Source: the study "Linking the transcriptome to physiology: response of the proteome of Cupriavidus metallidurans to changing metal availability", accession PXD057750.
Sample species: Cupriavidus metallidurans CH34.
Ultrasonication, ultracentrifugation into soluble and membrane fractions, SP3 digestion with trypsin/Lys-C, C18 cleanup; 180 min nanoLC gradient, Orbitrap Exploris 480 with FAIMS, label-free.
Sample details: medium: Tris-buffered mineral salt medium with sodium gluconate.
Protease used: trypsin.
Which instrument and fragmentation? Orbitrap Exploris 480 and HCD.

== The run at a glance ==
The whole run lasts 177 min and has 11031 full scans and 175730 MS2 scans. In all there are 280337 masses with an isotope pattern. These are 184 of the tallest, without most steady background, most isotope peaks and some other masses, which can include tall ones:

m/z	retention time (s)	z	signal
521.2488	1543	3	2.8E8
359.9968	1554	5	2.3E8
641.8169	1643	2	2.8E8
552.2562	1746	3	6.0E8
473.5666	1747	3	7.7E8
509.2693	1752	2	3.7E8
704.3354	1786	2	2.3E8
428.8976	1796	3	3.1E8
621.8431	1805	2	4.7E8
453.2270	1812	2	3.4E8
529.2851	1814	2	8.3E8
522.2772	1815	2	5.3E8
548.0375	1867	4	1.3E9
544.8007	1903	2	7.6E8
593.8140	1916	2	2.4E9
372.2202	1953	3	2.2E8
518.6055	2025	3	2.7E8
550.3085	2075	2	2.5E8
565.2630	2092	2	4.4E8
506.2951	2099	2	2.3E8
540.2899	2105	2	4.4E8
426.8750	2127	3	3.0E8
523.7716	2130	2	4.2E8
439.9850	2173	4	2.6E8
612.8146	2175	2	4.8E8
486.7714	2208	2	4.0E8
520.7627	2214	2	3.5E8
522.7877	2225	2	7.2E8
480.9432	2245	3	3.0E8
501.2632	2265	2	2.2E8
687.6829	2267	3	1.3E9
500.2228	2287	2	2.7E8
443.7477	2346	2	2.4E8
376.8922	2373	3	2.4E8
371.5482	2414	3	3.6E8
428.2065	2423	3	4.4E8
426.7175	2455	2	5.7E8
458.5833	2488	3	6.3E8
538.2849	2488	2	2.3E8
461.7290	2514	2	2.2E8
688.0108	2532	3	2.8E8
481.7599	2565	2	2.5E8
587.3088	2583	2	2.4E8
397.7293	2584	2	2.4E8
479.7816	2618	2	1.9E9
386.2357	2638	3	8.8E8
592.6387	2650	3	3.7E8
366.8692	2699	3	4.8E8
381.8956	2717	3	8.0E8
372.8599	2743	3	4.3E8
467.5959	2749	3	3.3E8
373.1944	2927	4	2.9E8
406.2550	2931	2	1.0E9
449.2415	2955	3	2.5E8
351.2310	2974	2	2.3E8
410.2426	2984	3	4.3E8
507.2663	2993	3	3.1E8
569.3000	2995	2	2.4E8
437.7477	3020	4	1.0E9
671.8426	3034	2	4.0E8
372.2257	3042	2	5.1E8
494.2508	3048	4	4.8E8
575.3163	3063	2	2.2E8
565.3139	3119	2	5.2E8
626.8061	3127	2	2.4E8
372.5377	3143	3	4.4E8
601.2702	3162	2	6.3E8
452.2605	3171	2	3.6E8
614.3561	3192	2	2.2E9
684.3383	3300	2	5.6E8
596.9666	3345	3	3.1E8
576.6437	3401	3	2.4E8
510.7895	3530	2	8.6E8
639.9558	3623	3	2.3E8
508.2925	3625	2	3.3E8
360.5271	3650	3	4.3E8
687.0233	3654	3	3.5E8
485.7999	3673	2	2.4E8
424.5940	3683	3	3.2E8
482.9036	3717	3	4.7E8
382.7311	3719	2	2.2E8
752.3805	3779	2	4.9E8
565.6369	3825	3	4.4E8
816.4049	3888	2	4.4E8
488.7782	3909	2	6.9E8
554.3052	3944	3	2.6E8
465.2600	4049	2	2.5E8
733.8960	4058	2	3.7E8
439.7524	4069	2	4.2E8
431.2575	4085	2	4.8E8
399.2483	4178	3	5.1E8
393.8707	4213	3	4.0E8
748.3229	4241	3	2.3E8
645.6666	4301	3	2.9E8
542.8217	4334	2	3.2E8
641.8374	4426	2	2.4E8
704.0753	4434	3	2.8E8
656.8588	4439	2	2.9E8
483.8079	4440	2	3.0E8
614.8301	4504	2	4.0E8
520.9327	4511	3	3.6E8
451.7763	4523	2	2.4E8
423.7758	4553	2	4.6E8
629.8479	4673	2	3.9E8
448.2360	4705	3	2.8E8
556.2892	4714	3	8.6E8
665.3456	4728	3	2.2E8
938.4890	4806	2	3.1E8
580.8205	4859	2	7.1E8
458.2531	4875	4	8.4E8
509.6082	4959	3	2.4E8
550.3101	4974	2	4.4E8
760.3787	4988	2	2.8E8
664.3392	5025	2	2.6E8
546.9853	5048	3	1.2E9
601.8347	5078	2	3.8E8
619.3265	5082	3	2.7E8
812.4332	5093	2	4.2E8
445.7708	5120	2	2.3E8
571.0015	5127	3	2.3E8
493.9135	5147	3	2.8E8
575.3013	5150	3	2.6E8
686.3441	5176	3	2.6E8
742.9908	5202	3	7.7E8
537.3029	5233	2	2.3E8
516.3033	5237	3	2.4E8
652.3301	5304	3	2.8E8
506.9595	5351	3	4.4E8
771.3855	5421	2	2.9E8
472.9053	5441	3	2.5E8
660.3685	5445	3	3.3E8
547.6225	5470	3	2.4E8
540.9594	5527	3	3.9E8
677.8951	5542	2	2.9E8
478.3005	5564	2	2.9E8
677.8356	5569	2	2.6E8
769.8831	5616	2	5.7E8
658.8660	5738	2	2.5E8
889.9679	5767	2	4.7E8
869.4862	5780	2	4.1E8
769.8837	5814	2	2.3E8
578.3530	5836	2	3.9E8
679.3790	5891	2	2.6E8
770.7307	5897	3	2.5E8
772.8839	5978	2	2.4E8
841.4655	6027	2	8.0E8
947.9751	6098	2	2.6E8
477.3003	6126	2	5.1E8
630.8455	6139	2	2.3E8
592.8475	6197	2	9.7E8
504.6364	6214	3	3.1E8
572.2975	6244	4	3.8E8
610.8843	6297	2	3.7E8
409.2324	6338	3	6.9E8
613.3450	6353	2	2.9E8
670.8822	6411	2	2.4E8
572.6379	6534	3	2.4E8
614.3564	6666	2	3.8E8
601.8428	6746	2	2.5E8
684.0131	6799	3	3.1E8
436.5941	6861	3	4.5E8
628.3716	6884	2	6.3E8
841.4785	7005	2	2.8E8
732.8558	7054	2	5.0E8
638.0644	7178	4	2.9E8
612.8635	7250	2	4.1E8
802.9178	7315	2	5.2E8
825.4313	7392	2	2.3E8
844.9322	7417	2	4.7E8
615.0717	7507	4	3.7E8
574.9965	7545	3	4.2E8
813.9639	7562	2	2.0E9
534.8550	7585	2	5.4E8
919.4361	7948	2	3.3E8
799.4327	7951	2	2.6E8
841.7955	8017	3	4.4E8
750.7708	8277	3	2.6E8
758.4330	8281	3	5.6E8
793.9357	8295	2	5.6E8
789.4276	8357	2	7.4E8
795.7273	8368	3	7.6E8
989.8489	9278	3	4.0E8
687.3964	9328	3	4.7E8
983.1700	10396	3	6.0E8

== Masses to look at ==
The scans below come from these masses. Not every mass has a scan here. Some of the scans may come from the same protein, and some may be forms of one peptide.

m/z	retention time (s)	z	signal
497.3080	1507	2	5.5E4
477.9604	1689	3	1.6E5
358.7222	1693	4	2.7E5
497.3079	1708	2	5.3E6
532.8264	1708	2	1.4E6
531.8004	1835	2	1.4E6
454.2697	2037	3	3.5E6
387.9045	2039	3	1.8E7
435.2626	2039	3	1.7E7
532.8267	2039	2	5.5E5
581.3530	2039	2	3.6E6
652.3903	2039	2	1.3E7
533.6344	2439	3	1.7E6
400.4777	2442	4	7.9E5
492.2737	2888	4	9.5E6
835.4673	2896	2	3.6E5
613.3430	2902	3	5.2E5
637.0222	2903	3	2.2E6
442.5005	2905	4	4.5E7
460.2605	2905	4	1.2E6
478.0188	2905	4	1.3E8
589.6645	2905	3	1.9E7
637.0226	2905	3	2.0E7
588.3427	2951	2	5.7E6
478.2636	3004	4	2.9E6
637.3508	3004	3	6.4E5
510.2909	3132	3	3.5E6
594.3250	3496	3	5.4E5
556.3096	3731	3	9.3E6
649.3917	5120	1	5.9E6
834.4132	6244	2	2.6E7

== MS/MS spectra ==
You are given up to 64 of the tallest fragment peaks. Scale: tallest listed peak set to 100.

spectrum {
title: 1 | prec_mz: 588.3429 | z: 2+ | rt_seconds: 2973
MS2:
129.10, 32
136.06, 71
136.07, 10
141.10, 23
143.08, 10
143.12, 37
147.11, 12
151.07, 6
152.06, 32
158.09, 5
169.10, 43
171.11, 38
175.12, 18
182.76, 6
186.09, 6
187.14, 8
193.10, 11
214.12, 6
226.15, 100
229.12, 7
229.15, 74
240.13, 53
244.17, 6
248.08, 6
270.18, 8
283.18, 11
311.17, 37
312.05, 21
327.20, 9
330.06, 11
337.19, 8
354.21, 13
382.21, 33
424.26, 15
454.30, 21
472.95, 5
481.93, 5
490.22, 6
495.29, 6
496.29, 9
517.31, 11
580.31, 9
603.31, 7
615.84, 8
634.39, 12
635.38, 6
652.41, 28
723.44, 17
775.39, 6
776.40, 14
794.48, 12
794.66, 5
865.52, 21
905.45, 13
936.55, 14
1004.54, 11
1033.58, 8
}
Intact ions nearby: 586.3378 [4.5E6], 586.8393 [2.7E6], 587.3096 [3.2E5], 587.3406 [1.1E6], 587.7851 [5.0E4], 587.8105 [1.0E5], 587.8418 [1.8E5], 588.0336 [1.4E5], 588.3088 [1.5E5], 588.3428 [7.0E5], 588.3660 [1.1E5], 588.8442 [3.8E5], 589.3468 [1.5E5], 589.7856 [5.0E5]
Assigned peaks:
- y2 +PL, 229.15
- y4 +PK, 454.30
- y6 +PT, 652.41
- y7 +A, 723.44
- y8 +A, 794.48
- y9 +A, 865.52
- y10 +A, 936.55
- y11^2 +P, 517.31
- b2 +AA, 143.08
- b3 +P, 240.13
- b4 +A, 311.17
- b5 +A, 382.21
- y6-H2O, 634.39
- y6-NH3, 635.38
- y9-H2O^2, 424.26
- a4, 283.18
- a5, 354.21
- internal AAA, 214.12
- internal TPK, 327.20
Best match: AAPAAAAPTPKPL
Probability correct: 99%
Source protein: Histone-like DNA-binding protein (Rmet_4742, Q1LE22)

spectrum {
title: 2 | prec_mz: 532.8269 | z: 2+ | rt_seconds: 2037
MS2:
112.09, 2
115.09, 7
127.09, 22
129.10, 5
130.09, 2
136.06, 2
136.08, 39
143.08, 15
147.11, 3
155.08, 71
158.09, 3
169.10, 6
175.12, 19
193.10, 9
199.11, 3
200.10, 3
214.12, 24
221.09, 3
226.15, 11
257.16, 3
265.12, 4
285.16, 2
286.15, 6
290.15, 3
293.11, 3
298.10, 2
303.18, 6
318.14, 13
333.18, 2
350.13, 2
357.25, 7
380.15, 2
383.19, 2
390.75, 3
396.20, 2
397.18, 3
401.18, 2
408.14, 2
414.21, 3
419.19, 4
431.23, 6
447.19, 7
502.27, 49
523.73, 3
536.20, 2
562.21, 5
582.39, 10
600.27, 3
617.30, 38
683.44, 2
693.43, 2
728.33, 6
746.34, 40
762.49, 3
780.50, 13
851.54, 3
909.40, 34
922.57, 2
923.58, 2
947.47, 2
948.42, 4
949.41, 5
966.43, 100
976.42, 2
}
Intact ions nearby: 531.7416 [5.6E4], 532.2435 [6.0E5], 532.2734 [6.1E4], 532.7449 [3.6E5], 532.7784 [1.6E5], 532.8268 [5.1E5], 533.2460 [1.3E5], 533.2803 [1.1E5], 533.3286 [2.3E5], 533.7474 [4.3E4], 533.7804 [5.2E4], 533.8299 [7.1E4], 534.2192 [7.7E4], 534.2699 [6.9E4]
Assigned peaks:
- y1 +K, 147.11
- y3 +PL, 357.25
- y5 +PK, 582.39
- y6 +T, 683.44
- y7 +P, 780.50
- y7^2, 390.75
- y8 +A, 851.54
- y9 +A, 922.57
- b2 +AA, 143.08
- b3 +A, 214.12
- b4 +A, 285.16
- y1-H2O, 129.10
- y1-NH3, 130.09
- y7-H2O, 762.49
- a2, 115.09
- a4, 257.16
- y9 iso1, 923.58
Best match: AAAAPTPKPLK
Probability correct: 90%
Source protein: Histone-like DNA-binding protein (Rmet_4742, Q1LE22)

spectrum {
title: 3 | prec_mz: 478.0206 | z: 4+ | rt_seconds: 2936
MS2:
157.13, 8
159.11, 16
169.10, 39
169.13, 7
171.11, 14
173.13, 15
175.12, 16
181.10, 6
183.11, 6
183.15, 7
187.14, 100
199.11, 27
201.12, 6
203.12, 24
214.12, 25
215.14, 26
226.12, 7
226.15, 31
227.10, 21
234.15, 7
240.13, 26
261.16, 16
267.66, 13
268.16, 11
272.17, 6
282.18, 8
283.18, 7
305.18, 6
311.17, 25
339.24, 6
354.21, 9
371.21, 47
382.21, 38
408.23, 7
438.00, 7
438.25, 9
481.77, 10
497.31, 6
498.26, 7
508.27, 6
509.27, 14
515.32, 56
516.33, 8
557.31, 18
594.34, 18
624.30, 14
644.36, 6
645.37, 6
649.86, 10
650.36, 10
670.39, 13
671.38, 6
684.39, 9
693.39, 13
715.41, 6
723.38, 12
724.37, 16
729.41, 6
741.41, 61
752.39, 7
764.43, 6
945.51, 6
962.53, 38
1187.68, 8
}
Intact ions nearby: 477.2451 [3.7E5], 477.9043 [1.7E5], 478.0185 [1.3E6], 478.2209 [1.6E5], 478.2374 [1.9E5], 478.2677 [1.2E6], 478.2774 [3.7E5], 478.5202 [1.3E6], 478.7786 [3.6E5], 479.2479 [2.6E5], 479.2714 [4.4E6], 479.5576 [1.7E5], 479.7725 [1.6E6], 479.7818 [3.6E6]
Compared with scan 1, this peptide measures about 733.38 Da heavier. Shared peaks include that scan's b3, b4 and b5. Moved by the same mass: that scan's y2 to 962.53 (y8 here), y4 to 1187.68 (y10 here).
Assigned peaks:
- y2 +NK, 261.16
- y3 +F, 408.23
- y4 +T, 509.27
- y5 +D, 624.30
- y6 +K, 752.39
- y8 +PL, 962.53
- y8^2, 481.77
- y10 +PK, 1187.68
- y10^2, 594.34
- y12^2 +PT, 693.39
- y14^2 +AA, 764.43
- b3 +AAP, 240.13
- b4 +A, 311.17
- b5 +A, 382.21
- y8-NH3, 945.51
- y12-H2O^2, 684.39
- a4, 283.18
- a5, 354.21
- internal AAA, 214.12
- internal KPL, 339.24
Best match: AAPAAAAPTPKPLKDTFNK
Probability correct: 98%
Source protein: Histone-like DNA-binding protein (Rmet_4742, Q1LE22)

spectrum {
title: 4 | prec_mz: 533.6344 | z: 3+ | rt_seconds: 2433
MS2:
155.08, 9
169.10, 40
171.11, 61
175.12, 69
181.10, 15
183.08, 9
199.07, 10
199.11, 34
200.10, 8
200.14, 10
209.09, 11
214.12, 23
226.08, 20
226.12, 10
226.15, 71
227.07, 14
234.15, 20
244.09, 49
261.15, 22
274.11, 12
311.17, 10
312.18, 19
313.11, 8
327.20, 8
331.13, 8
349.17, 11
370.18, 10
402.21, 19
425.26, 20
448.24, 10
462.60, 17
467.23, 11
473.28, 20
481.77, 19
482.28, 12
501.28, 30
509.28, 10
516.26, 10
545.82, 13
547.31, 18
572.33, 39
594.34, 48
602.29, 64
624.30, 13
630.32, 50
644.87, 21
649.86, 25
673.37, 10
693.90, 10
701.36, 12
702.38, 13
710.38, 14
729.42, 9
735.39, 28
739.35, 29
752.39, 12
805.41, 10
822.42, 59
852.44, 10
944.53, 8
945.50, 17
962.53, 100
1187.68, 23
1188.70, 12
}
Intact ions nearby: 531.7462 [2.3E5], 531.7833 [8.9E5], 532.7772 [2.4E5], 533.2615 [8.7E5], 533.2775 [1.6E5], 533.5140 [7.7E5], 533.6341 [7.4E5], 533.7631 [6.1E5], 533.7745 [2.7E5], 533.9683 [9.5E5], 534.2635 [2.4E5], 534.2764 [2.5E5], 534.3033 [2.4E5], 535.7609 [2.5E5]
Compared with scan 3, this peptide measures about 310.17 Da lighter. Shared peaks include scan 3's y2, y5, y6, y8, y8^2, y10 and y10^2.
Assigned peaks:
- y2 +NK, 261.15
- y5 +DTF, 624.30
- y6 +K, 752.39
- y8 +PL, 962.53
- y8^2, 481.77
- y10 +PK, 1187.68
- y10^2, 594.34
- y11^2 +T, 644.87
- y12^3 +P, 462.60
- b3 +AAA, 214.12
- b4 +P, 311.17
- b6 +TP, 509.28
- b11^2, 545.82
- y8-H2O, 944.53
- y8-NH3, 945.50
- internal TPK, 327.20
- internal PLKDTF, 702.38
Best match: AAAPTPKPLKDTFNK
Probability correct: 99%
Source protein: Histone-like DNA-binding protein (Rmet_4742, Q1LE22)

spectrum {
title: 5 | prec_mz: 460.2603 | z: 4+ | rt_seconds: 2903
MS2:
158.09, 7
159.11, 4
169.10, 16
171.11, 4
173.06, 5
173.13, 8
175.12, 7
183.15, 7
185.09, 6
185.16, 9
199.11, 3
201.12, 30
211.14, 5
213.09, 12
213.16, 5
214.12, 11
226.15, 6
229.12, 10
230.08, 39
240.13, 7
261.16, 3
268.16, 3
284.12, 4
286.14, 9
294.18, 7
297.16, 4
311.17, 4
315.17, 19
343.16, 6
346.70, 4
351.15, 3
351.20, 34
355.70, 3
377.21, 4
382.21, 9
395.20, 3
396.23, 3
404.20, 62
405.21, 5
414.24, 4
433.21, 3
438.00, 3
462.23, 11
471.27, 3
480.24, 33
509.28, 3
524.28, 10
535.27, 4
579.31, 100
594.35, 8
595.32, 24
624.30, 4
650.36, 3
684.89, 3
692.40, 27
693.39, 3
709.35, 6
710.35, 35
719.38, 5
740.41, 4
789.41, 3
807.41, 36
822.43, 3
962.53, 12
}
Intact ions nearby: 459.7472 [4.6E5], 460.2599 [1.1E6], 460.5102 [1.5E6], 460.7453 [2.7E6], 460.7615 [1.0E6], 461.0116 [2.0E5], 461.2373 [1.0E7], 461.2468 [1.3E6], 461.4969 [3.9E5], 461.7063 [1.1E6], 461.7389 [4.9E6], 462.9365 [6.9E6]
Against scan 3, the neutral mass is about 71.04 Da lighter. The two peak together, so the shorter may have broken off the longer in the ion source. Shared peaks include scan 3's y2, y4, y5, y8, y10^2 and y12^2. Shifted by that mass: that scan's b3 to 169.10 (b2 here), b4 to 240.13 (b3 here), b5 to 311.17 (b4 here).
Assigned peaks:
- y2 +NK, 261.16
- y4 +TF, 509.28
- y5 +D, 624.30
- y8 +PLK, 962.53
- y10^2 +PK, 594.35
- y12^2 +PT, 693.39
- b2 +AP, 169.10
- b3 +A, 240.13
- b4 +A, 311.17
- b5 +A, 382.21
- y12-NH3^2, 684.89
Best match: APAAAAPTPKPLKDTFNK
Probability correct: 90%
Source protein: Histone-like DNA-binding protein (Rmet_4742, Q1LE22)

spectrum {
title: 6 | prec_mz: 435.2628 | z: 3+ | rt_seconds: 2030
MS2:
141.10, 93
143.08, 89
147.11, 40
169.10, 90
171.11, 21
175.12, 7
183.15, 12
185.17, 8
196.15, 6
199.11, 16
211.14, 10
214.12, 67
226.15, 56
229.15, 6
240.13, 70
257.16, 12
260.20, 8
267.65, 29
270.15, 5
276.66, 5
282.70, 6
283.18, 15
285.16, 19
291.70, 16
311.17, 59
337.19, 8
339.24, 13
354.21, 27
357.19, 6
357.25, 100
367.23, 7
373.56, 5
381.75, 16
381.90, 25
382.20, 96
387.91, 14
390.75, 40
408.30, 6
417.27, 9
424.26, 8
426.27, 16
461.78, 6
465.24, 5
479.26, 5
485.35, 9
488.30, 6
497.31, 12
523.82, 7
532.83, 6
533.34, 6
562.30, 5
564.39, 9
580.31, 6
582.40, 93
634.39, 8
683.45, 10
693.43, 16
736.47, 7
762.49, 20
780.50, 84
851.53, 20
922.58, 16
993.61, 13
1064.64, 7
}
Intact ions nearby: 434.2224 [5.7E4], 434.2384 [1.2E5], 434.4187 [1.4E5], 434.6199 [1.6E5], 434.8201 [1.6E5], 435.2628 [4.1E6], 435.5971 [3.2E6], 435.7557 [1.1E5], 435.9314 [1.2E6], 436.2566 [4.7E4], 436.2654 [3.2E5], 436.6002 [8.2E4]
Relative to scan 1, this peptide measures about 128.10 Da heavier. Recurring here: that scan's b2, b3, b4 and b5. Shifted by that mass: that scan's y2 to 357.25 (y3 here), y4 to 582.40 (y5 here), y6 to 780.50 (y7 here), y7 to 851.53 (y8 here), y8 to 922.58 (y9 here).
Assigned peaks:
- y1 +K, 147.11
- y2 +L, 260.20
- y3 +P, 357.25
- y4 +K, 485.35
- y5 +P, 582.40
- y5^2, 291.70
- y6 +T, 683.45
- y7 +P, 780.50
- y7^2, 390.75
- y8 +A, 851.53
- y8^2, 426.27
- y9 +A, 922.58
- y9^2, 461.78
- y10 +A, 993.61
- y10^2, 497.31
- y11 +A, 1064.64
- y11^2, 532.83
- y12^3 +P, 387.91
- b2 +AA, 143.08
- b3 +P, 240.13
- b4 +A, 311.17
- b5 +A, 382.20
- y3-H2O, 339.24
- y7-H2O, 762.49
- y7-H2O^2, 381.75
- y8-H2O^2, 417.27
- y10-H2O^2, 488.30
- y11-H2O^2, 523.82
- a4, 283.18
- a5, 354.21
- internal AP-CO, 141.10
- internal AP, 169.10
- internal PT-CO, 171.11
- internal PL-CO, 183.15
- internal PT, 199.11
- internal PL, 211.14
- internal AAA, 214.12
- internal PK, 226.15
- internal APT, 270.15
- internal AAAA, 285.16
- internal PTPK, 424.26
- internal PAAAAP, 479.26
- internal PTPKPL, 634.39
Best match: AAPAAAAPTPKPLK
Probability correct: 99%
Source protein: Histone-like DNA-binding protein (Rmet_4742, Q1LE22)

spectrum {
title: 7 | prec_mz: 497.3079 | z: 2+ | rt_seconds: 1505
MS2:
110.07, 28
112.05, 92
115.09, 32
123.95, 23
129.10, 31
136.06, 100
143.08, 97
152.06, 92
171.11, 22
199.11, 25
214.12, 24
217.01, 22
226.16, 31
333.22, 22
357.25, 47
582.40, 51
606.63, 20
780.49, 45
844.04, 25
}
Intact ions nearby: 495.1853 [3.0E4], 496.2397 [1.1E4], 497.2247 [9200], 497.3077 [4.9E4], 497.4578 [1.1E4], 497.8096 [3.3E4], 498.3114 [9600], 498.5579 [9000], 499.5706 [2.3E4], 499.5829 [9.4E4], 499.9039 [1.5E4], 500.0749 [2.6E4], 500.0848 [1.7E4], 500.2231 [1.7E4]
Compared with scan 2, this peptide measures about 71.04 Da lighter. Recurring here: scan 2's b2, b3, y3 and y5.
Assigned peaks:
- y3 +PLK, 357.25
- y5 +PK, 582.40
- b2 +AA, 143.08
- b3 +A, 214.12
- y1-H2O, 129.10
- y6-H2O^2, 333.22
- a2, 115.09
Best match: AAAPTPKPLK
Probability correct: 85%
Other possibilities: something unlisted [15%]
Source protein: Histone-like DNA-binding protein (Rmet_4742, Q1LE22)

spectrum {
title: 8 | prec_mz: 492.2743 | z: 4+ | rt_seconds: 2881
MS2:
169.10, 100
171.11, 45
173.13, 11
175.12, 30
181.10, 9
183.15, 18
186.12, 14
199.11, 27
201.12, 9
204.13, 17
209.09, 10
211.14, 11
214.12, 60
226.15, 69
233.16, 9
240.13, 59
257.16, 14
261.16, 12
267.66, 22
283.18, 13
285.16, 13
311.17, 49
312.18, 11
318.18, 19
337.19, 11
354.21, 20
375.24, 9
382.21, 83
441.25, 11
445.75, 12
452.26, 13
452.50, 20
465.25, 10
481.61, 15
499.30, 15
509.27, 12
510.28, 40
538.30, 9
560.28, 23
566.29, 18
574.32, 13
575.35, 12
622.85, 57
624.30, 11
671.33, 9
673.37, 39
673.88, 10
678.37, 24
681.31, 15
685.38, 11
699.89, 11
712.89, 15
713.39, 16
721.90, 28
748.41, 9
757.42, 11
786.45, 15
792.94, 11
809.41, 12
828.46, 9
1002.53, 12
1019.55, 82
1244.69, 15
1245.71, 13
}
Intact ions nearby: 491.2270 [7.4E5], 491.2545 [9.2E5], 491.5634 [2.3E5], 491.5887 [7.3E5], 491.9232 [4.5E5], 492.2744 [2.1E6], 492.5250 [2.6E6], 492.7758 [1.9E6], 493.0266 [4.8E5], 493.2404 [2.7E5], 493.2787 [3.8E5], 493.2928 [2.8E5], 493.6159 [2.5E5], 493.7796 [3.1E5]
Assigned peaks: -
Best match: unassigned

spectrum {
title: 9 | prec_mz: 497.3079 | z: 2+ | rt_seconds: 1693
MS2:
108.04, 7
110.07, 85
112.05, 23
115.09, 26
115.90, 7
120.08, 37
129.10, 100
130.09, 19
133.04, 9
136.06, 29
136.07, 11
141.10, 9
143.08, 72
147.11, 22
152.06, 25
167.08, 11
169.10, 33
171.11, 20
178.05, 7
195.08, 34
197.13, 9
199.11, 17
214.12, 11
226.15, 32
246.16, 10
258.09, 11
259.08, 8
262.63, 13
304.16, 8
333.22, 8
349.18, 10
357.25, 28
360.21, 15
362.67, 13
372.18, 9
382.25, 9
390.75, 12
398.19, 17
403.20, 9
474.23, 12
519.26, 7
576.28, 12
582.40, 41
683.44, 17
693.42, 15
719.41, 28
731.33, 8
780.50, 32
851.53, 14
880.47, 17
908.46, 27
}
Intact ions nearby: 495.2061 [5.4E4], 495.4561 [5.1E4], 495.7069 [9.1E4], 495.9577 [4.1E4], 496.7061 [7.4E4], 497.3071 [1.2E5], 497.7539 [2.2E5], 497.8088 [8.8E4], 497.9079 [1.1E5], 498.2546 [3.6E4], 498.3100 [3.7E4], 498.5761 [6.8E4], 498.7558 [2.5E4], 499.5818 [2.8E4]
Same precursor as scan 7, but 3 min later. Shared peaks include that scan's b2, b3, y3 and y5.
Assigned peaks:
- y1 +K, 147.11
- y3 +PL, 357.25
- y5 +PK, 582.40
- y6 +T, 683.44
- y7 +P, 780.50
- y7^2, 390.75
- y8 +A, 851.53
- b2 +AA, 143.08
- b3 +A, 214.12
- y1-H2O, 129.10
- y1-NH3, 130.09
- y6-H2O^2, 333.22
- a2, 115.09
Best match: AAAPTPKPLK
Probability correct: 99%
Source protein: Histone-like DNA-binding protein (Rmet_4742, Q1LE22)

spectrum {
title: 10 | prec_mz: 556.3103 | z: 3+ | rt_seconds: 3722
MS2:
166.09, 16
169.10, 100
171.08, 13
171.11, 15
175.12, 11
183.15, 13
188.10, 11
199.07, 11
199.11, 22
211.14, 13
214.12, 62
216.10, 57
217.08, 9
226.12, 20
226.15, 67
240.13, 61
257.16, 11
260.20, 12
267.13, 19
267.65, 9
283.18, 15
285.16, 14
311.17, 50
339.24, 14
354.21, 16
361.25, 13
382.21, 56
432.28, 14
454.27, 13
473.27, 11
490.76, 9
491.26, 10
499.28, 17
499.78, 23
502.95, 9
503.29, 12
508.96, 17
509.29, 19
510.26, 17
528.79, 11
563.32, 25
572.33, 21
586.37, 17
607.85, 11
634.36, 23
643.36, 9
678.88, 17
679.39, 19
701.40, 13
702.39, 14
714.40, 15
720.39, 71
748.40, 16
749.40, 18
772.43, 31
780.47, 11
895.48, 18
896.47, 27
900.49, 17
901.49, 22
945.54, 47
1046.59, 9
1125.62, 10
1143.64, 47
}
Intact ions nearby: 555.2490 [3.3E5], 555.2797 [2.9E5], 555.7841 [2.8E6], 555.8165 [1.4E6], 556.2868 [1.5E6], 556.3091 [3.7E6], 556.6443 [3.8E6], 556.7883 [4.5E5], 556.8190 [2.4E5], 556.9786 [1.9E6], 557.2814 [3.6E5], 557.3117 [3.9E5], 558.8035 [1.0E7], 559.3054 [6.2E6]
Against scan 3, the neutral mass is about 242.14 Da lighter. Recurring here: scan 3's b3, b4 and b5. Moved by the same mass: that scan's y3 to 166.09 (y1 here), y4 to 267.13 (y2 here), y6 to 510.26 (y4 here), y8 to 720.39 (y6 here), y10 to 945.54 (y8 here).
Assigned peaks:
- y1 +F, 166.09
- y2 +T, 267.13
- y4 +KD, 510.26
- y6 +PL, 720.39
- y8 +PK, 945.54
- y8^2, 473.27
- y9 +T, 1046.59
- y10 +P, 1143.64
- y10^2, 572.33
- y11^2 +A, 607.85
- y12^2 +A, 643.36
- y13^2 +A, 678.88
- y14^2 +A, 714.40
- y15^3 +P, 508.96
- b3 +AAP, 240.13
- b4 +A, 311.17
- b5 +A, 382.21
- y6-H2O, 702.39
- y10-H2O, 1125.62
- y10-H2O^2, 563.32
- y12-H2O^2, 634.36
- a4, 283.18
- a5, 354.21
- internal AAA, 214.12
- internal AAAA, 285.16
- internal KPL, 339.24
- internal PLKD, 454.27
- y15^3 iso1, 509.29
Best match: AAPAAAAPTPKPLKDTF
Probability correct: 98%
Source protein: Histone-like DNA-binding protein (Rmet_4742, Q1LE22)

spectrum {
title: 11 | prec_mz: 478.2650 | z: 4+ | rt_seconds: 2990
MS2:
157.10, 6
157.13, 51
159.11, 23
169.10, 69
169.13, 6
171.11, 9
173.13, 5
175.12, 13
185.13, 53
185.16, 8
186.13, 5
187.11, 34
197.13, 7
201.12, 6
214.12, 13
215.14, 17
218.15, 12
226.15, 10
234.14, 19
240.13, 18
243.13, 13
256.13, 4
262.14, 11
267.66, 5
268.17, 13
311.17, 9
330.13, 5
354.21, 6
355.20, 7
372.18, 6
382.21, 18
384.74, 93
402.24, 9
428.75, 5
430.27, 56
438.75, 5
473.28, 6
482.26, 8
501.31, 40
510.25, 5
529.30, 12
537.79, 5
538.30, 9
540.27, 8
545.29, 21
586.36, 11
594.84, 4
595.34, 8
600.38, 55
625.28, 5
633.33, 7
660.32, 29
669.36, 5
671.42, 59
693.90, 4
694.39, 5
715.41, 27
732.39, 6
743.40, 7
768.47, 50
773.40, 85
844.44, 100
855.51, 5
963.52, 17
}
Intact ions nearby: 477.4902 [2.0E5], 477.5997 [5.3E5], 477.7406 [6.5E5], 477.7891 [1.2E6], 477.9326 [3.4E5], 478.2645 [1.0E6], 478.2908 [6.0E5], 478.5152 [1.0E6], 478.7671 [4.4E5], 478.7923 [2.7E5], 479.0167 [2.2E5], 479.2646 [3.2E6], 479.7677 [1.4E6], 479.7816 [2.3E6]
Against scan 3, this peptide measures about 0.98 Da heavier. Recurring here: scan 3's b3, b4 and b5. Moved by the same mass, divided by the ion's charge: scan 3's y2 to 262.14, y4 to 510.25, y5 to 625.28, y8 to 963.52, y8^2 to 482.26.
Assigned peaks:
- y2 +N[Deamidated]K, 262.14
- y4 +TF, 510.25
- y5 +D, 625.28
- y8 +PLK, 963.52
- y8^2, 482.26
- y10^2 +PK, 594.84
- y12^2 +PT, 693.90
- b3 +AAP, 240.13
- b4 +A, 311.17
- b5 +A, 382.21
- y9-NH3^2, 537.79
- a5, 354.21
Best match: AAPAAAAPTPKPLKDTFN[Deamidated]K
Probability correct: 90%
Source protein: Histone-like DNA-binding protein (Rmet_4742, Q1LE22)

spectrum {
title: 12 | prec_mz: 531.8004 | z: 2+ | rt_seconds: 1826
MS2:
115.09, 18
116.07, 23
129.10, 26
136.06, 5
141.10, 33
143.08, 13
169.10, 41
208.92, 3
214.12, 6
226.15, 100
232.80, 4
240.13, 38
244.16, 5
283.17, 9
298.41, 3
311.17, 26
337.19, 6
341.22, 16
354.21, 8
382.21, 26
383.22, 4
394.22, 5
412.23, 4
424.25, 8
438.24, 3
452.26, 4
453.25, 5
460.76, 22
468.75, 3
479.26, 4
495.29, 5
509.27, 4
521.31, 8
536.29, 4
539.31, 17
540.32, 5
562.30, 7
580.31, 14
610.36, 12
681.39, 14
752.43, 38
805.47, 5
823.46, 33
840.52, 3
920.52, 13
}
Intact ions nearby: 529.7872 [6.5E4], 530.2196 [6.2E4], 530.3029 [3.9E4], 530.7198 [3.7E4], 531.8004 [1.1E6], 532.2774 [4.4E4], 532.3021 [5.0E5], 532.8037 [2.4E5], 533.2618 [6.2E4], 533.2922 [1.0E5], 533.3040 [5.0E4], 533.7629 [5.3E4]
Against scan 1, the neutral mass is about 113.09 Da lighter. Shared peaks include scan 1's b2, b3, b4 and b5. Shifted by that mass: scan 1's y2 to 116.07 (y1 here), y4 to 341.22 (y3 here), y6 to 539.31 (y5 here), y7 to 610.36 (y6 here), y8 to 681.39 (y7 here).
Assigned peaks:
- y1 +P, 116.07
- y2 +K, 244.16
- y3 +P, 341.22
- y5 +PT, 539.31
- y6 +A, 610.36
- y7 +A, 681.39
- y8 +A, 752.43
- y9 +A, 823.46
- y9^2, 412.23
- y10 +P, 920.52
- y10^2, 460.76
- b2 +AA, 143.08
- b3 +P, 240.13
- b4 +A, 311.17
- b5 +A, 382.21
- b6 +A, 453.25
- y2-H2O, 226.15
- y4-H2O, 424.25
- y5-H2O, 521.31
- y9-H2O, 805.47
- y10-NH3^2, 452.26
- a2, 115.09
- a4, 283.17
- a5, 354.21
- internal AP-CO, 141.10
- internal AP, 169.10
- internal AAA, 214.12
- internal PAAAAP, 479.26
Best match: AAPAAAAPTPKP
Probability correct: 99%
Source protein: Histone-like DNA-binding protein (Rmet_4742, Q1LE22)

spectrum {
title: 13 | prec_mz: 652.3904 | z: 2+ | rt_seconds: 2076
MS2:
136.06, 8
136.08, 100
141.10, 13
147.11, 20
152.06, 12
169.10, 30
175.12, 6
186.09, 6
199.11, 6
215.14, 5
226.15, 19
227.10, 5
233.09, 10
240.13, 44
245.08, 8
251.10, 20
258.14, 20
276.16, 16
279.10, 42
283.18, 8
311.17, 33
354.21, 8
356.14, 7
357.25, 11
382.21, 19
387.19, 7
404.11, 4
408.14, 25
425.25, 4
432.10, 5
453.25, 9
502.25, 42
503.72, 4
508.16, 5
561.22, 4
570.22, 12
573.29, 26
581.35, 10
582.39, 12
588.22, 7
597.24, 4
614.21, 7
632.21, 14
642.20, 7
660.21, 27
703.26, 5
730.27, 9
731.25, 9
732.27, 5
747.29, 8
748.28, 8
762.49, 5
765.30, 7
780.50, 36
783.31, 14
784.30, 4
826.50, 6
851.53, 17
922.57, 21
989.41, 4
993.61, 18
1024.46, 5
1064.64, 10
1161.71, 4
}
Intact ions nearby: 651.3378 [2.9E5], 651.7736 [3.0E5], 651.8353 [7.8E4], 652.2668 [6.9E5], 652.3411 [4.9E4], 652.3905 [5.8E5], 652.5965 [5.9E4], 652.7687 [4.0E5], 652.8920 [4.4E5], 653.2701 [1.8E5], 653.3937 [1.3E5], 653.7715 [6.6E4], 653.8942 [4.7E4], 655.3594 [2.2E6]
Same neutral mass as scan 6, at another charge. The peaks in common include that scan's y1, y3, y5, y7, y8, y9, y10 and y11.
Assigned peaks:
- y1 +K, 147.11
- y3 +PL, 357.25
- y5 +PK, 582.39
- y7 +PT, 780.50
- y8 +A, 851.53
- y9 +A, 922.57
- y10 +A, 993.61
- y11 +A, 1064.64
- y12^2 +P, 581.35
- b3 +AAP, 240.13
- b4 +A, 311.17
- b5 +A, 382.21
- b6 +A, 453.25
- y7-H2O, 762.49
- a4, 283.18
- a5, 354.21
- a6, 425.25
Best match: AAPAAAAPTPKPLK
Probability correct: 99%
Source protein: Histone-like DNA-binding protein (Rmet_4742, Q1LE22)

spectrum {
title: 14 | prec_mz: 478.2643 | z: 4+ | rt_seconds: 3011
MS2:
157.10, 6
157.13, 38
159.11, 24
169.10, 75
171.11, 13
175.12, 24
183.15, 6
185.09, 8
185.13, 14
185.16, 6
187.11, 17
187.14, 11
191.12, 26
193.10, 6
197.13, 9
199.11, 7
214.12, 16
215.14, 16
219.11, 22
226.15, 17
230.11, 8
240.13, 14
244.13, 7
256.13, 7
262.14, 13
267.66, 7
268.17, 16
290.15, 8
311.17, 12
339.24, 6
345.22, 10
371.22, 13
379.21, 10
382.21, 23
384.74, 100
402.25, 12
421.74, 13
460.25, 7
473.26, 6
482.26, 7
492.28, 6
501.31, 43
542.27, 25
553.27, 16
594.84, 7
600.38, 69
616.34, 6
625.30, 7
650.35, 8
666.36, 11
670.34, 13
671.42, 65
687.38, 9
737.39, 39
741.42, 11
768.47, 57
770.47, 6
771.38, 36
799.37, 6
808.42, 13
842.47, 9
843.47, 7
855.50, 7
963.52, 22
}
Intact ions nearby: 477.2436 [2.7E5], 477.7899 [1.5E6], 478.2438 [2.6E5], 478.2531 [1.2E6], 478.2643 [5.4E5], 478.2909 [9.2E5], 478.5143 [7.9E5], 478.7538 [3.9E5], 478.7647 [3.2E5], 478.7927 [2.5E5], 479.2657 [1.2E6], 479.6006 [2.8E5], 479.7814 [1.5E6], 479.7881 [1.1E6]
Same precursor as scan 11 and at about the same time. The peaks in common include scan 11's b3, b4, b5, y2, y8, y8^2 and y10^2.
Assigned peaks:
- y2 +N[Deamidated]K, 262.14
- y8, 963.52
- y8^2, 482.26
- y10^2 +PK, 594.84
- b3 +AAP, 240.13
- b4 +A, 311.17
- b5 +A, 382.21
- y2-H2O, 244.13
Best match: AAPAAAAPTPKPLKDTFN[Deamidated]K
Probability correct: 60%
Other possibilities: something unlisted [40%]
Source protein: Histone-like DNA-binding protein (Rmet_4742, Q1LE22), if the peptide is right

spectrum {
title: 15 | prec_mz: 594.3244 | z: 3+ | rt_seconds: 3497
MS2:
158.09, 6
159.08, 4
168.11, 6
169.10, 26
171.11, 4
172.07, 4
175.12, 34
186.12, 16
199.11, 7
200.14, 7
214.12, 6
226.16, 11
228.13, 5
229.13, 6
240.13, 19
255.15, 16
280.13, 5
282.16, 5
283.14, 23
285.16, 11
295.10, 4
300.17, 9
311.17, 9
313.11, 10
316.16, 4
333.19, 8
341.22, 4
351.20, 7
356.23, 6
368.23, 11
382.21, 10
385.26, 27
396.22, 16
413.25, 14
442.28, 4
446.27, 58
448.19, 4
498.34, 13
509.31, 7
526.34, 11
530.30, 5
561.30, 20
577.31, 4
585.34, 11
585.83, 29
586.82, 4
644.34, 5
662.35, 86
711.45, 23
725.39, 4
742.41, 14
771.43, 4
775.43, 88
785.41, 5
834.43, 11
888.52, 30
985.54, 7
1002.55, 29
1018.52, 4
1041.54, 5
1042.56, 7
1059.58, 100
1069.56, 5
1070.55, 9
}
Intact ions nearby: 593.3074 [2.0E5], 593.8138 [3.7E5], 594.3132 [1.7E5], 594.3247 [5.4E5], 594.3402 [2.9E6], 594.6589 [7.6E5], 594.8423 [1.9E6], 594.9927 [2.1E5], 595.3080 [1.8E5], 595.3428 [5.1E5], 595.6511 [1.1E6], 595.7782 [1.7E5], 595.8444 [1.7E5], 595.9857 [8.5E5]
Against scan 10, this peptide measures about 114.04 Da heavier. Recurring here: scan 10's b3, b4 and b5. Shifted by that mass, divided by the ion's charge: that scan's y1 to 280.13 (y2 here), y6 to 834.43 (y7 here), y8 to 1059.58 (y9 here), y8^2 to 530.30 (y9^2 here), y14^2 to 771.43 (y15^2 here).
Assigned peaks:
- y2 +FN, 280.13
- y7, 834.43
- y9 +PK, 1059.58
- y9^2, 530.30
- y15^2, 771.43
- b3 +AAP, 240.13
- b4 +A, 311.17
- b5 +A, 382.21
- y9-NH3, 1042.56
- b16-H2O^2, 742.41
Best match: AAPAAAAPTPKPLKDTFN
Probability correct: 65%
Other possibilities: something unlisted [35%]
Source protein: Histone-like DNA-binding protein (Rmet_4742, Q1LE22), if the peptide is right

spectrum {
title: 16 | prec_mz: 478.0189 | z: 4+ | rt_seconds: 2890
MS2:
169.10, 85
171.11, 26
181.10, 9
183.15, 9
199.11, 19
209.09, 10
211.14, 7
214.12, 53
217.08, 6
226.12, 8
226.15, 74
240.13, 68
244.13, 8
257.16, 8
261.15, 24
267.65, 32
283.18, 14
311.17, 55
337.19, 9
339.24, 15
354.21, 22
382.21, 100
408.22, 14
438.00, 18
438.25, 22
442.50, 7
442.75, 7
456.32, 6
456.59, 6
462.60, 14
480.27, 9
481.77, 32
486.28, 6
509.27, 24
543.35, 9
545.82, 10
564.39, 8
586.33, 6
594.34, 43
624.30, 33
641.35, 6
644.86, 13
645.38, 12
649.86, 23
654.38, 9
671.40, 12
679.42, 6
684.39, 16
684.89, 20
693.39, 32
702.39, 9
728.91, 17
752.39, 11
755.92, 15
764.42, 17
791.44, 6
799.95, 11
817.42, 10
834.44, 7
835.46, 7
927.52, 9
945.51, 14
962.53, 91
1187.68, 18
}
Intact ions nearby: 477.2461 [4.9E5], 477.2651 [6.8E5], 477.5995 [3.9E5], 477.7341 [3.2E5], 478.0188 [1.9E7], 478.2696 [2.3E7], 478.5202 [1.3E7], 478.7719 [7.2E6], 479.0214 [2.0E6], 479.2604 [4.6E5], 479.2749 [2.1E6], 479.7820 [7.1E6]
Same precursor as scan 3. Shared peaks include that scan's y5, y6, y8, y8^2, y10, y10^2, y12^2 and y14^2.
Assigned peaks:
- y2 +NK, 261.15
- y3 +F, 408.22
- y4 +T, 509.27
- y5 +D, 624.30
- y6 +K, 752.39
- y8 +PL, 962.53
- y8^2, 481.77
- y9^2 +K, 545.82
- y10 +P, 1187.68
- y10^2, 594.34
- y11^2 +T, 644.86
- y12^2 +P, 693.39
- y12^3, 462.60
- y13^2 +A, 728.91
- y13^3, 486.28
- y14^2 +A, 764.42
- y15^2 +A, 799.95
- y16^2 +A, 835.46
- y17^4 +P, 442.50
- b3 +AAP, 240.13
- b4 +A, 311.17
- b5 +A, 382.21
- y2-NH3, 244.13
- y8-NH3, 945.51
- y12-H2O^2, 684.39
- y12-NH3^2, 684.89
- y14-NH3^2, 755.92
- y15-NH3^2, 791.44
- a4, 283.18
- a5, 354.21
- internal AP, 169.10
- internal PT-CO, 171.11
- internal PT-H2O, 181.10
- internal PL-CO, 183.15
- internal PT, 199.11
- internal PL, 211.14
- internal AAA, 214.12
- internal DT, 217.08
- internal PK, 226.15
- internal KPL, 339.24
- internal PKPLK, 564.39
- internal PKPLKD, 679.42
- internal PLKDTF, 702.39
- y17^4 iso1, 442.75
Best match: AAPAAAAPTPKPLKDTFNK
Probability correct: 98%
Source protein: Histone-like DNA-binding protein (Rmet_4742, Q1LE22)

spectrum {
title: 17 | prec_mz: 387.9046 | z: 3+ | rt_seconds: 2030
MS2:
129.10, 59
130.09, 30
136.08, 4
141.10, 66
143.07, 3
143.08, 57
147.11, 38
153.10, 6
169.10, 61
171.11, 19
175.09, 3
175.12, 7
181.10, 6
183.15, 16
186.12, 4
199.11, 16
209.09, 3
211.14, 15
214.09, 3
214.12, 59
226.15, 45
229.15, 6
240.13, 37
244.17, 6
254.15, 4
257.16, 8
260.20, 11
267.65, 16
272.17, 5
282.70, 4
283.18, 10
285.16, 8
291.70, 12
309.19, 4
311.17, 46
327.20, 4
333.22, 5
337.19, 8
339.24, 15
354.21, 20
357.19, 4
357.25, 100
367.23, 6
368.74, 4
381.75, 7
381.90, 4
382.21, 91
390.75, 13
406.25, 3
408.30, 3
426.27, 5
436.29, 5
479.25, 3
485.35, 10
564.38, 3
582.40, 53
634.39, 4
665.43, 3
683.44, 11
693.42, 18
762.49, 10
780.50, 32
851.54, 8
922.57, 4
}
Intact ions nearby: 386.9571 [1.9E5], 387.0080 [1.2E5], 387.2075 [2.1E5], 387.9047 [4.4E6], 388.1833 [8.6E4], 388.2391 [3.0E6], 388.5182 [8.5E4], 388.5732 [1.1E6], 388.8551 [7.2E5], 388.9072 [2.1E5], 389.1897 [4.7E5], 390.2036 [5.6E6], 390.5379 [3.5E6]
Relative to scan 2, the neutral mass is about 97.05 Da heavier. The two peak together, so the shorter may have broken off the longer in the ion source. Recurring here: scan 2's y1, y3, y5, y6, y7, y7^2, y8 and y9. Moved by the same mass: scan 2's b2 to 240.13 (b3 here), b3 to 311.17 (b4 here), b4 to 382.21 (b5 here).
Assigned peaks:
- y1 +K, 147.11
- y2 +L, 260.20
- y3 +P, 357.25
- y4 +K, 485.35
- y5 +P, 582.40
- y5^2, 291.70
- y6 +T, 683.44
- y7 +P, 780.50
- y7^2, 390.75
- y8 +A, 851.54
- y8^2, 426.27
- y9 +A, 922.57
- b2 +PA, 169.10
- b3 +A, 240.13
- b4 +A, 311.17
- b5 +A, 382.21
- y1-H2O, 129.10
- y1-NH3, 130.09
- y3-H2O, 339.24
- y6-H2O, 665.43
- y6-H2O^2, 333.22
- y7-H2O, 762.49
- y7-H2O^2, 381.75
- a2, 141.10
- a4, 283.18
- a5, 354.21
- precursor-H2O^3, 381.90
- internal AA, 143.08
- internal PT-CO, 171.11
- internal PT-H2O, 181.10
- internal PL-CO, 183.15
- internal PT, 199.11
- internal PL, 211.14
- internal AAA, 214.12
- internal PK, 226.15
- internal AAAA, 285.16
- internal TPK-H2O, 309.19
- internal TPK, 327.20
- internal PKPL, 436.29
- internal PTPKPL, 634.39
Best match: PAAAAPTPKPLK
Probability correct: 99%
Source protein: Histone-like DNA-binding protein (Rmet_4742, Q1LE22)

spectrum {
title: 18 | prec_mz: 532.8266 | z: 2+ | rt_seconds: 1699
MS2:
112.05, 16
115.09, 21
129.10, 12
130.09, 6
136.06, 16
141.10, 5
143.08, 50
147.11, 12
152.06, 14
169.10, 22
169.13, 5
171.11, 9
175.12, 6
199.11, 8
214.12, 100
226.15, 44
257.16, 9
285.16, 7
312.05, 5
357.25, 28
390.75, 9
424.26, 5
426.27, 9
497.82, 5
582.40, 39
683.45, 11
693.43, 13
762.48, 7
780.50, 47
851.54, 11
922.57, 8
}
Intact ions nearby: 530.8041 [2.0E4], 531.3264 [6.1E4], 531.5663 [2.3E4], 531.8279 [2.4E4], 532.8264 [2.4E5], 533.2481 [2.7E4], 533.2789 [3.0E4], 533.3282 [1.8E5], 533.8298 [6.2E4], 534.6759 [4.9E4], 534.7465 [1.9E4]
Same precursor as scan 2, but 6 min earlier. The peaks in common include scan 2's y1, y3, y5, y6, y7, y7^2, y8 and y9.
Assigned peaks:
- y1 +K, 147.11
- y3 +PL, 357.25
- y5 +PK, 582.40
- y6 +T, 683.45
- y7 +P, 780.50
- y7^2, 390.75
- y8 +A, 851.54
- y8^2, 426.27
- y9 +A, 922.57
- b2 +AA, 143.08
- b3 +A, 214.12
- b4 +A, 285.16
- y1-H2O, 129.10
- y1-NH3, 130.09
- y7-H2O, 762.48
- a2, 115.09
- a4, 257.16
- internal AP-CO, 141.10
- internal AP, 169.10
- internal PT-CO, 171.11
- internal PT, 199.11
- internal PK, 226.15
Best match: AAAAPTPKPLK
Probability correct: 99%
Source protein: Histone-like DNA-binding protein (Rmet_4742, Q1LE22)

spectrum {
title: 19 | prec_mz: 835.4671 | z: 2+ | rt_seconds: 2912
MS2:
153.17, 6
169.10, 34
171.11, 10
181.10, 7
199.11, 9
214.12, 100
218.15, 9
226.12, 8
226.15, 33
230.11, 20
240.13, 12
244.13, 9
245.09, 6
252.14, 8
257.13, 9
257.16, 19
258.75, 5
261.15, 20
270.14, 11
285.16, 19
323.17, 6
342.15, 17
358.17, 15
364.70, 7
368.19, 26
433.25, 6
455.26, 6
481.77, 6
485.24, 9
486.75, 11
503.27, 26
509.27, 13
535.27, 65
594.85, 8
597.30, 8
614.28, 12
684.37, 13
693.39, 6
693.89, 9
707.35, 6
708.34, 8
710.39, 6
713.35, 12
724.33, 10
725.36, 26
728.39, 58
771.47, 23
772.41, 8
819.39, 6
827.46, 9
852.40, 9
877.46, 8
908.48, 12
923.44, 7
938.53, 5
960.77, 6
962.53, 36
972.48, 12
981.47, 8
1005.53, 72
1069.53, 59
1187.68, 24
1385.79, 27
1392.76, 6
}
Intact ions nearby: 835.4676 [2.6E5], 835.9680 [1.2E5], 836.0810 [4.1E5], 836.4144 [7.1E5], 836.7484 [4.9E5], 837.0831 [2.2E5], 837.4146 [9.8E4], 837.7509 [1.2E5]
Relative to scan 4, the neutral mass is about 71.04 Da heavier. Shared peaks include scan 4's b3, y2, y8, y8^2 and y10.
Assigned peaks:
- y2 +NK, 261.15
- y4 +TF, 509.27
- y8, 962.53
- y8^2, 481.77
- y10 +PK, 1187.68
- y12 +PT, 1385.79
- y12^2, 693.39
- b3 +AAA, 214.12
- b4 +A, 285.16
- y2-NH3, 244.13
- a4, 257.16
- internal AAP, 240.13
- internal APT-H2O, 252.14
- internal APT, 270.14
- y12^2 iso1, 693.89
Best match: AAAAPTPKPLKDTFNK
Probability correct: 85%
Other possibilities: something unlisted [15%]
Source protein: Histone-like DNA-binding protein (Rmet_4742, Q1LE22)

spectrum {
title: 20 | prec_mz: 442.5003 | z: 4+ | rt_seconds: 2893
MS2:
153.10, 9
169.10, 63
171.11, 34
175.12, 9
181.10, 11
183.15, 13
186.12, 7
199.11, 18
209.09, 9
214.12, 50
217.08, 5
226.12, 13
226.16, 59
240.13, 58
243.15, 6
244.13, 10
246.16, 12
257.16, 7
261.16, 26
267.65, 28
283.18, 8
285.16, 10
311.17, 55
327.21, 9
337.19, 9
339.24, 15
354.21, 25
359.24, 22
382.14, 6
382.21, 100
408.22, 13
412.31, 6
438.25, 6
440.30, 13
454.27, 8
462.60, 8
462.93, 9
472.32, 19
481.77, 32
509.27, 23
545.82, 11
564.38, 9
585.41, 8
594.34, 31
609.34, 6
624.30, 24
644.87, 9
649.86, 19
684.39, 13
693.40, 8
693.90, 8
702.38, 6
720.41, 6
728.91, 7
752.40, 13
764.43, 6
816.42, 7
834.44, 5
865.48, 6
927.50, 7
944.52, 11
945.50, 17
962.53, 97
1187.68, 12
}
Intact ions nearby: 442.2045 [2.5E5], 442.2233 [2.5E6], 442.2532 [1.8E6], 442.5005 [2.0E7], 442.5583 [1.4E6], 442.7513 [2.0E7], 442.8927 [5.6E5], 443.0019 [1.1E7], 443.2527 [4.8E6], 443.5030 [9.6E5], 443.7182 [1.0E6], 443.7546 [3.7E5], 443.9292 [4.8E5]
Relative to scan 5, the neutral mass is about 71.04 Da lighter. The two peak together, so the shorter may have broken off the longer in the ion source. Shared peaks include scan 5's y2, y4, y5, y8, y10^2 and y12^2. Shifted by that mass: that scan's b3 to 169.10 (b2 here), b4 to 240.13 (b3 here), b5 to 311.17 (b4 here).
Assigned peaks:
- y2 +NK, 261.16
- y3 +F, 408.22
- y4 +T, 509.27
- y5 +D, 624.30
- y6 +K, 752.40
- y7 +L, 865.48
- y8 +P, 962.53
- y8^2, 481.77
- y9^2 +K, 545.82
- y10 +P, 1187.68
- y10^2, 594.34
- y11^2 +T, 644.87
- y12^2 +P, 693.40
- y12^3, 462.60
- y13^2 +A, 728.91
- y14^2 +A, 764.43
- b2 +PA, 169.10
- b3 +A, 240.13
- b4 +A, 311.17
- b5 +A, 382.21
- y2-H2O, 243.15
- y2-NH3, 244.13
- y8-H2O, 944.52
- y8-NH3, 945.50
- y12-H2O^2, 684.39
- a4, 283.18
- a5, 354.21
- precursor-NH3^4, 438.25
- internal PT-CO, 171.11
- internal PT-H2O, 181.10
- internal PT, 199.11
- internal AAA, 214.12
- internal DT, 217.08
- internal PK, 226.16
- internal AAAA, 285.16
- internal KPL, 339.24
- internal PLKD, 454.27
- internal PKPLK, 564.38
- internal PLKDTF, 702.38
- y12^3 iso1, 462.93
- y12^2 iso1, 693.90
Best match: PAAAAPTPKPLKDTFNK
Probability correct: 99%
Source protein: Histone-like DNA-binding protein (Rmet_4742, Q1LE22)

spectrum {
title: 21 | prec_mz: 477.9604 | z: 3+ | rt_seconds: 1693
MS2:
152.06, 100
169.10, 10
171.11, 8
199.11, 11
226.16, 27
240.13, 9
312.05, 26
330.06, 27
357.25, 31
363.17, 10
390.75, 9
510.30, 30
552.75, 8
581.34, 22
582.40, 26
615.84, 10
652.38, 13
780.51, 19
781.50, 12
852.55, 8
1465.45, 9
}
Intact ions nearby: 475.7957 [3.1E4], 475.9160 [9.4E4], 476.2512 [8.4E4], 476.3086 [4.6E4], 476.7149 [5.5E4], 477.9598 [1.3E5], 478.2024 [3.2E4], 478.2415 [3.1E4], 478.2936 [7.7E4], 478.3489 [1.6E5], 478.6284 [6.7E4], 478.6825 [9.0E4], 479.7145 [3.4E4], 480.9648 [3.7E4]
Against scan 6, this peptide measures about 128.09 Da heavier. Recurring here: scan 6's y3, y5, y7 and y7^2. Shifted by that mass: scan 6's b5 to 510.30 (b6 here).
Assigned peaks:
- y3 +PLK, 357.25
- y5 +PK, 582.40
- y7 +PT, 780.51
- y7^2, 390.75
- b6, 510.30
- b7 +A, 581.34
- b8 +A, 652.38
- internal AAP, 240.13
Best match: KAAPAAAAPTPKPLK
Probability correct: 90%
Source protein: Histone-like DNA-binding protein (Rmet_4742, Q1LE22)

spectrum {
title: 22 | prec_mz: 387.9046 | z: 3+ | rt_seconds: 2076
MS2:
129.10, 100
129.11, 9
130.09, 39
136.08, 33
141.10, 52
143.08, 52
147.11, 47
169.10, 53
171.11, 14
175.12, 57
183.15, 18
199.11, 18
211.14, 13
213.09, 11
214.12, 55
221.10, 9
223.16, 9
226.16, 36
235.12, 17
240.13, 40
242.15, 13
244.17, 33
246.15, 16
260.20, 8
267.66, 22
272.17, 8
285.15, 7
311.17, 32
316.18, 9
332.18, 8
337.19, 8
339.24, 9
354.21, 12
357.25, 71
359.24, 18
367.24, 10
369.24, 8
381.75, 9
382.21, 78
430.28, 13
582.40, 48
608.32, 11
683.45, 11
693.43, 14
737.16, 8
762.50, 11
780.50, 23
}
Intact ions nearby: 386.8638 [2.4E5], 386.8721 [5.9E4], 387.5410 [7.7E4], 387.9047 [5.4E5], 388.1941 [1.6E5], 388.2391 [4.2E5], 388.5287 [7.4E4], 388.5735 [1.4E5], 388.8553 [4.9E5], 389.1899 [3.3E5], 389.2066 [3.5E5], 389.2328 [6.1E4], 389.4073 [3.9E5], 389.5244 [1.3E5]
Same precursor as scan 17. Shared peaks include that scan's b4, b5, y1, y2, y3, y5, y6 and y7.
Assigned peaks:
- y1 +K, 147.11
- y2 +L, 260.20
- y3 +P, 357.25
- y5 +PK, 582.40
- y6 +T, 683.45
- y7 +P, 780.50
- b2 +PA, 169.10
- b3 +A, 240.13
- b4 +A, 311.17
- b5 +A, 382.21
- y1-H2O, 129.10
- y1-NH3, 130.09
- y3-H2O, 339.24
- y7-H2O^2, 381.75
- a2, 141.10
- a5, 354.21
- internal AA, 143.08
- internal PT-CO, 171.11
- internal PL-CO, 183.15
- internal PT, 199.11
- internal PL, 211.14
- internal AAA, 214.12
- internal PK, 226.16
Best match: PAAAAPTPKPLK
Probability correct: 99%
Source protein: Histone-like DNA-binding protein (Rmet_4742, Q1LE22)

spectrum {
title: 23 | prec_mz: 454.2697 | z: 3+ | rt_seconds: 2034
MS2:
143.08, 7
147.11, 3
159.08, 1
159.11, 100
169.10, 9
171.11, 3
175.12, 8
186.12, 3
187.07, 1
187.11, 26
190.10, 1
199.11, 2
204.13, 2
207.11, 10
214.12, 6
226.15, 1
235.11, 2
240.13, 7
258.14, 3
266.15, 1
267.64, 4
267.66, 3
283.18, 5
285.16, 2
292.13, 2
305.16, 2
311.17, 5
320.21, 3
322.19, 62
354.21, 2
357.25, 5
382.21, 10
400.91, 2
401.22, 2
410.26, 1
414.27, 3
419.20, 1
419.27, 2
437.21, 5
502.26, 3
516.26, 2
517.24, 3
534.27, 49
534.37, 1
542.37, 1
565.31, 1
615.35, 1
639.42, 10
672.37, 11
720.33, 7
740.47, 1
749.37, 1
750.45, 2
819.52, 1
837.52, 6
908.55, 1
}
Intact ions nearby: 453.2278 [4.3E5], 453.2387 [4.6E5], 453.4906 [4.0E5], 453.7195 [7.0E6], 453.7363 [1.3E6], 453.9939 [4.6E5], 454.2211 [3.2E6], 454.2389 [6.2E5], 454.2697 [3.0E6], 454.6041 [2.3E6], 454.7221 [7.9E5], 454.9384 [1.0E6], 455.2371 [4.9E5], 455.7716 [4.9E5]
Assigned peaks:
- y1 +K[Carbamidomethyl], 204.13
- y2^2 +L, 159.11
- y3 +P, 414.27
- y4 +K, 542.37
- y5 +P, 639.42
- y5^2, 320.21
- y6 +T, 740.47
- y7 +P, 837.52
- y7^2, 419.27
- y8 +A, 908.55
- b2 +AA, 143.08
- b3 +P, 240.13
- b4 +A, 311.17
- b5 +A, 382.21
- y1-H2O, 186.12
- y1-NH3, 187.11
- y7-H2O, 819.52
- y7-H2O^2, 410.26
- a4, 283.18
- a5, 354.21
- internal AP, 169.10
- internal PT-CO, 171.11
- internal PT, 199.11
- internal AAA, 214.12
- internal PK, 226.15
- internal AAAA, 285.16
Best match: AAPAAAAPTPKPLK[Carbamidomethyl]
Probability correct: 25%
Other possibilities: AAPAAAAPTPK[Carbamidomethyl]PLK [15%]; something unlisted [60%]
The fragments leave the site open.
Source protein: Histone-like DNA-binding protein (Rmet_4742, Q1LE22), if the peptide is right

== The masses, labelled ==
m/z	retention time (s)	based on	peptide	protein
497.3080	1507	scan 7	AAAPTPKPLK	Histone-like DNA-binding protein (Q1LE22)
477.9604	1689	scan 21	KAAPAAAAPTPKPLK	Histone-like DNA-binding protein (Q1LE22)
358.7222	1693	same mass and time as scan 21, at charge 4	KAAPAAAAPTPKPLK	Histone-like DNA-binding protein (Q1LE22)
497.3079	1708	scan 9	AAAPTPKPLK	Histone-like DNA-binding protein (Q1LE22)
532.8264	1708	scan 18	AAAAPTPKPLK	Histone-like DNA-binding protein (Q1LE22)
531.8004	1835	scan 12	AAPAAAAPTPKP	Histone-like DNA-binding protein (Q1LE22)
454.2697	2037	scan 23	AAPAAAAPTPKPLK[Carbamidomethyl] (only a guess)	Histone-like DNA-binding protein (Q1LE22), if the peptide is right
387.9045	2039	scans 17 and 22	PAAAAPTPKPLK	Histone-like DNA-binding protein (Q1LE22)
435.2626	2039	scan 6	AAPAAAAPTPKPLK	Histone-like DNA-binding protein (Q1LE22)
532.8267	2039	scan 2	AAAAPTPKPLK	Histone-like DNA-binding protein (Q1LE22)
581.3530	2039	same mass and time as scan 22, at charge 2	PAAAAPTPKPLK	Histone-like DNA-binding protein (Q1LE22)
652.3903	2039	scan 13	AAPAAAAPTPKPLK	Histone-like DNA-binding protein (Q1LE22)
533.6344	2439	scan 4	AAAPTPKPLKDTFNK	Histone-like DNA-binding protein (Q1LE22)
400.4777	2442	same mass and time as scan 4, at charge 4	AAAPTPKPLKDTFNK	Histone-like DNA-binding protein (Q1LE22)
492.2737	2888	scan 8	unknown	-
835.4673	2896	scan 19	AAAAPTPKPLKDTFNK	Histone-like DNA-binding protein (Q1LE22)
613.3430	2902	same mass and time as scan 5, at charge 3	APAAAAPTPKPLKDTFNK	Histone-like DNA-binding protein (Q1LE22)
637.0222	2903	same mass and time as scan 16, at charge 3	AAPAAAAPTPKPLKDTFNK	Histone-like DNA-binding protein (Q1LE22)
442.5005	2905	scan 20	PAAAAPTPKPLKDTFNK	Histone-like DNA-binding protein (Q1LE22)
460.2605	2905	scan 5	APAAAAPTPKPLKDTFNK	Histone-like DNA-binding protein (Q1LE22)
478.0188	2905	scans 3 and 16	AAPAAAAPTPKPLKDTFNK	Histone-like DNA-binding protein (Q1LE22)
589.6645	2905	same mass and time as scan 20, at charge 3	PAAAAPTPKPLKDTFNK	Histone-like DNA-binding protein (Q1LE22)
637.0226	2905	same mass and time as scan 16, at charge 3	AAPAAAAPTPKPLKDTFNK	Histone-like DNA-binding protein (Q1LE22)
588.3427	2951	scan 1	AAPAAAAPTPKPL	Histone-like DNA-binding protein (Q1LE22)
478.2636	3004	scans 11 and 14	AAPAAAAPTPKPLKDTFN[Deamidated]K	Histone-like DNA-binding protein (Q1LE22)
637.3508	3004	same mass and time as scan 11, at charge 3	AAPAAAAPTPKPLKDTFN[Deamidated]K	Histone-like DNA-binding protein (Q1LE22)
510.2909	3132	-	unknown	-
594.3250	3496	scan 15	AAPAAAAPTPKPLKDTFN (uncertain)	Histone-like DNA-binding protein (Q1LE22), if the peptide is right
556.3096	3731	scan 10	AAPAAAAPTPKPLKDTF	Histone-like DNA-binding protein (Q1LE22)
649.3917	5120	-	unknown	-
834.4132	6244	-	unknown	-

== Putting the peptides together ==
- Scans 1, 2, 3, 4, 5, 6, 7, 9, 10, 11, 12, 13, 16, 17, 18, 19, 20, 21 and 22: 13 peptides of Histone-like DNA-binding protein (Rmet_4742, Q1LE22). These scans cover residues 116-135 of its 230 residues. Scans 14, 15 and 23 may belong here too.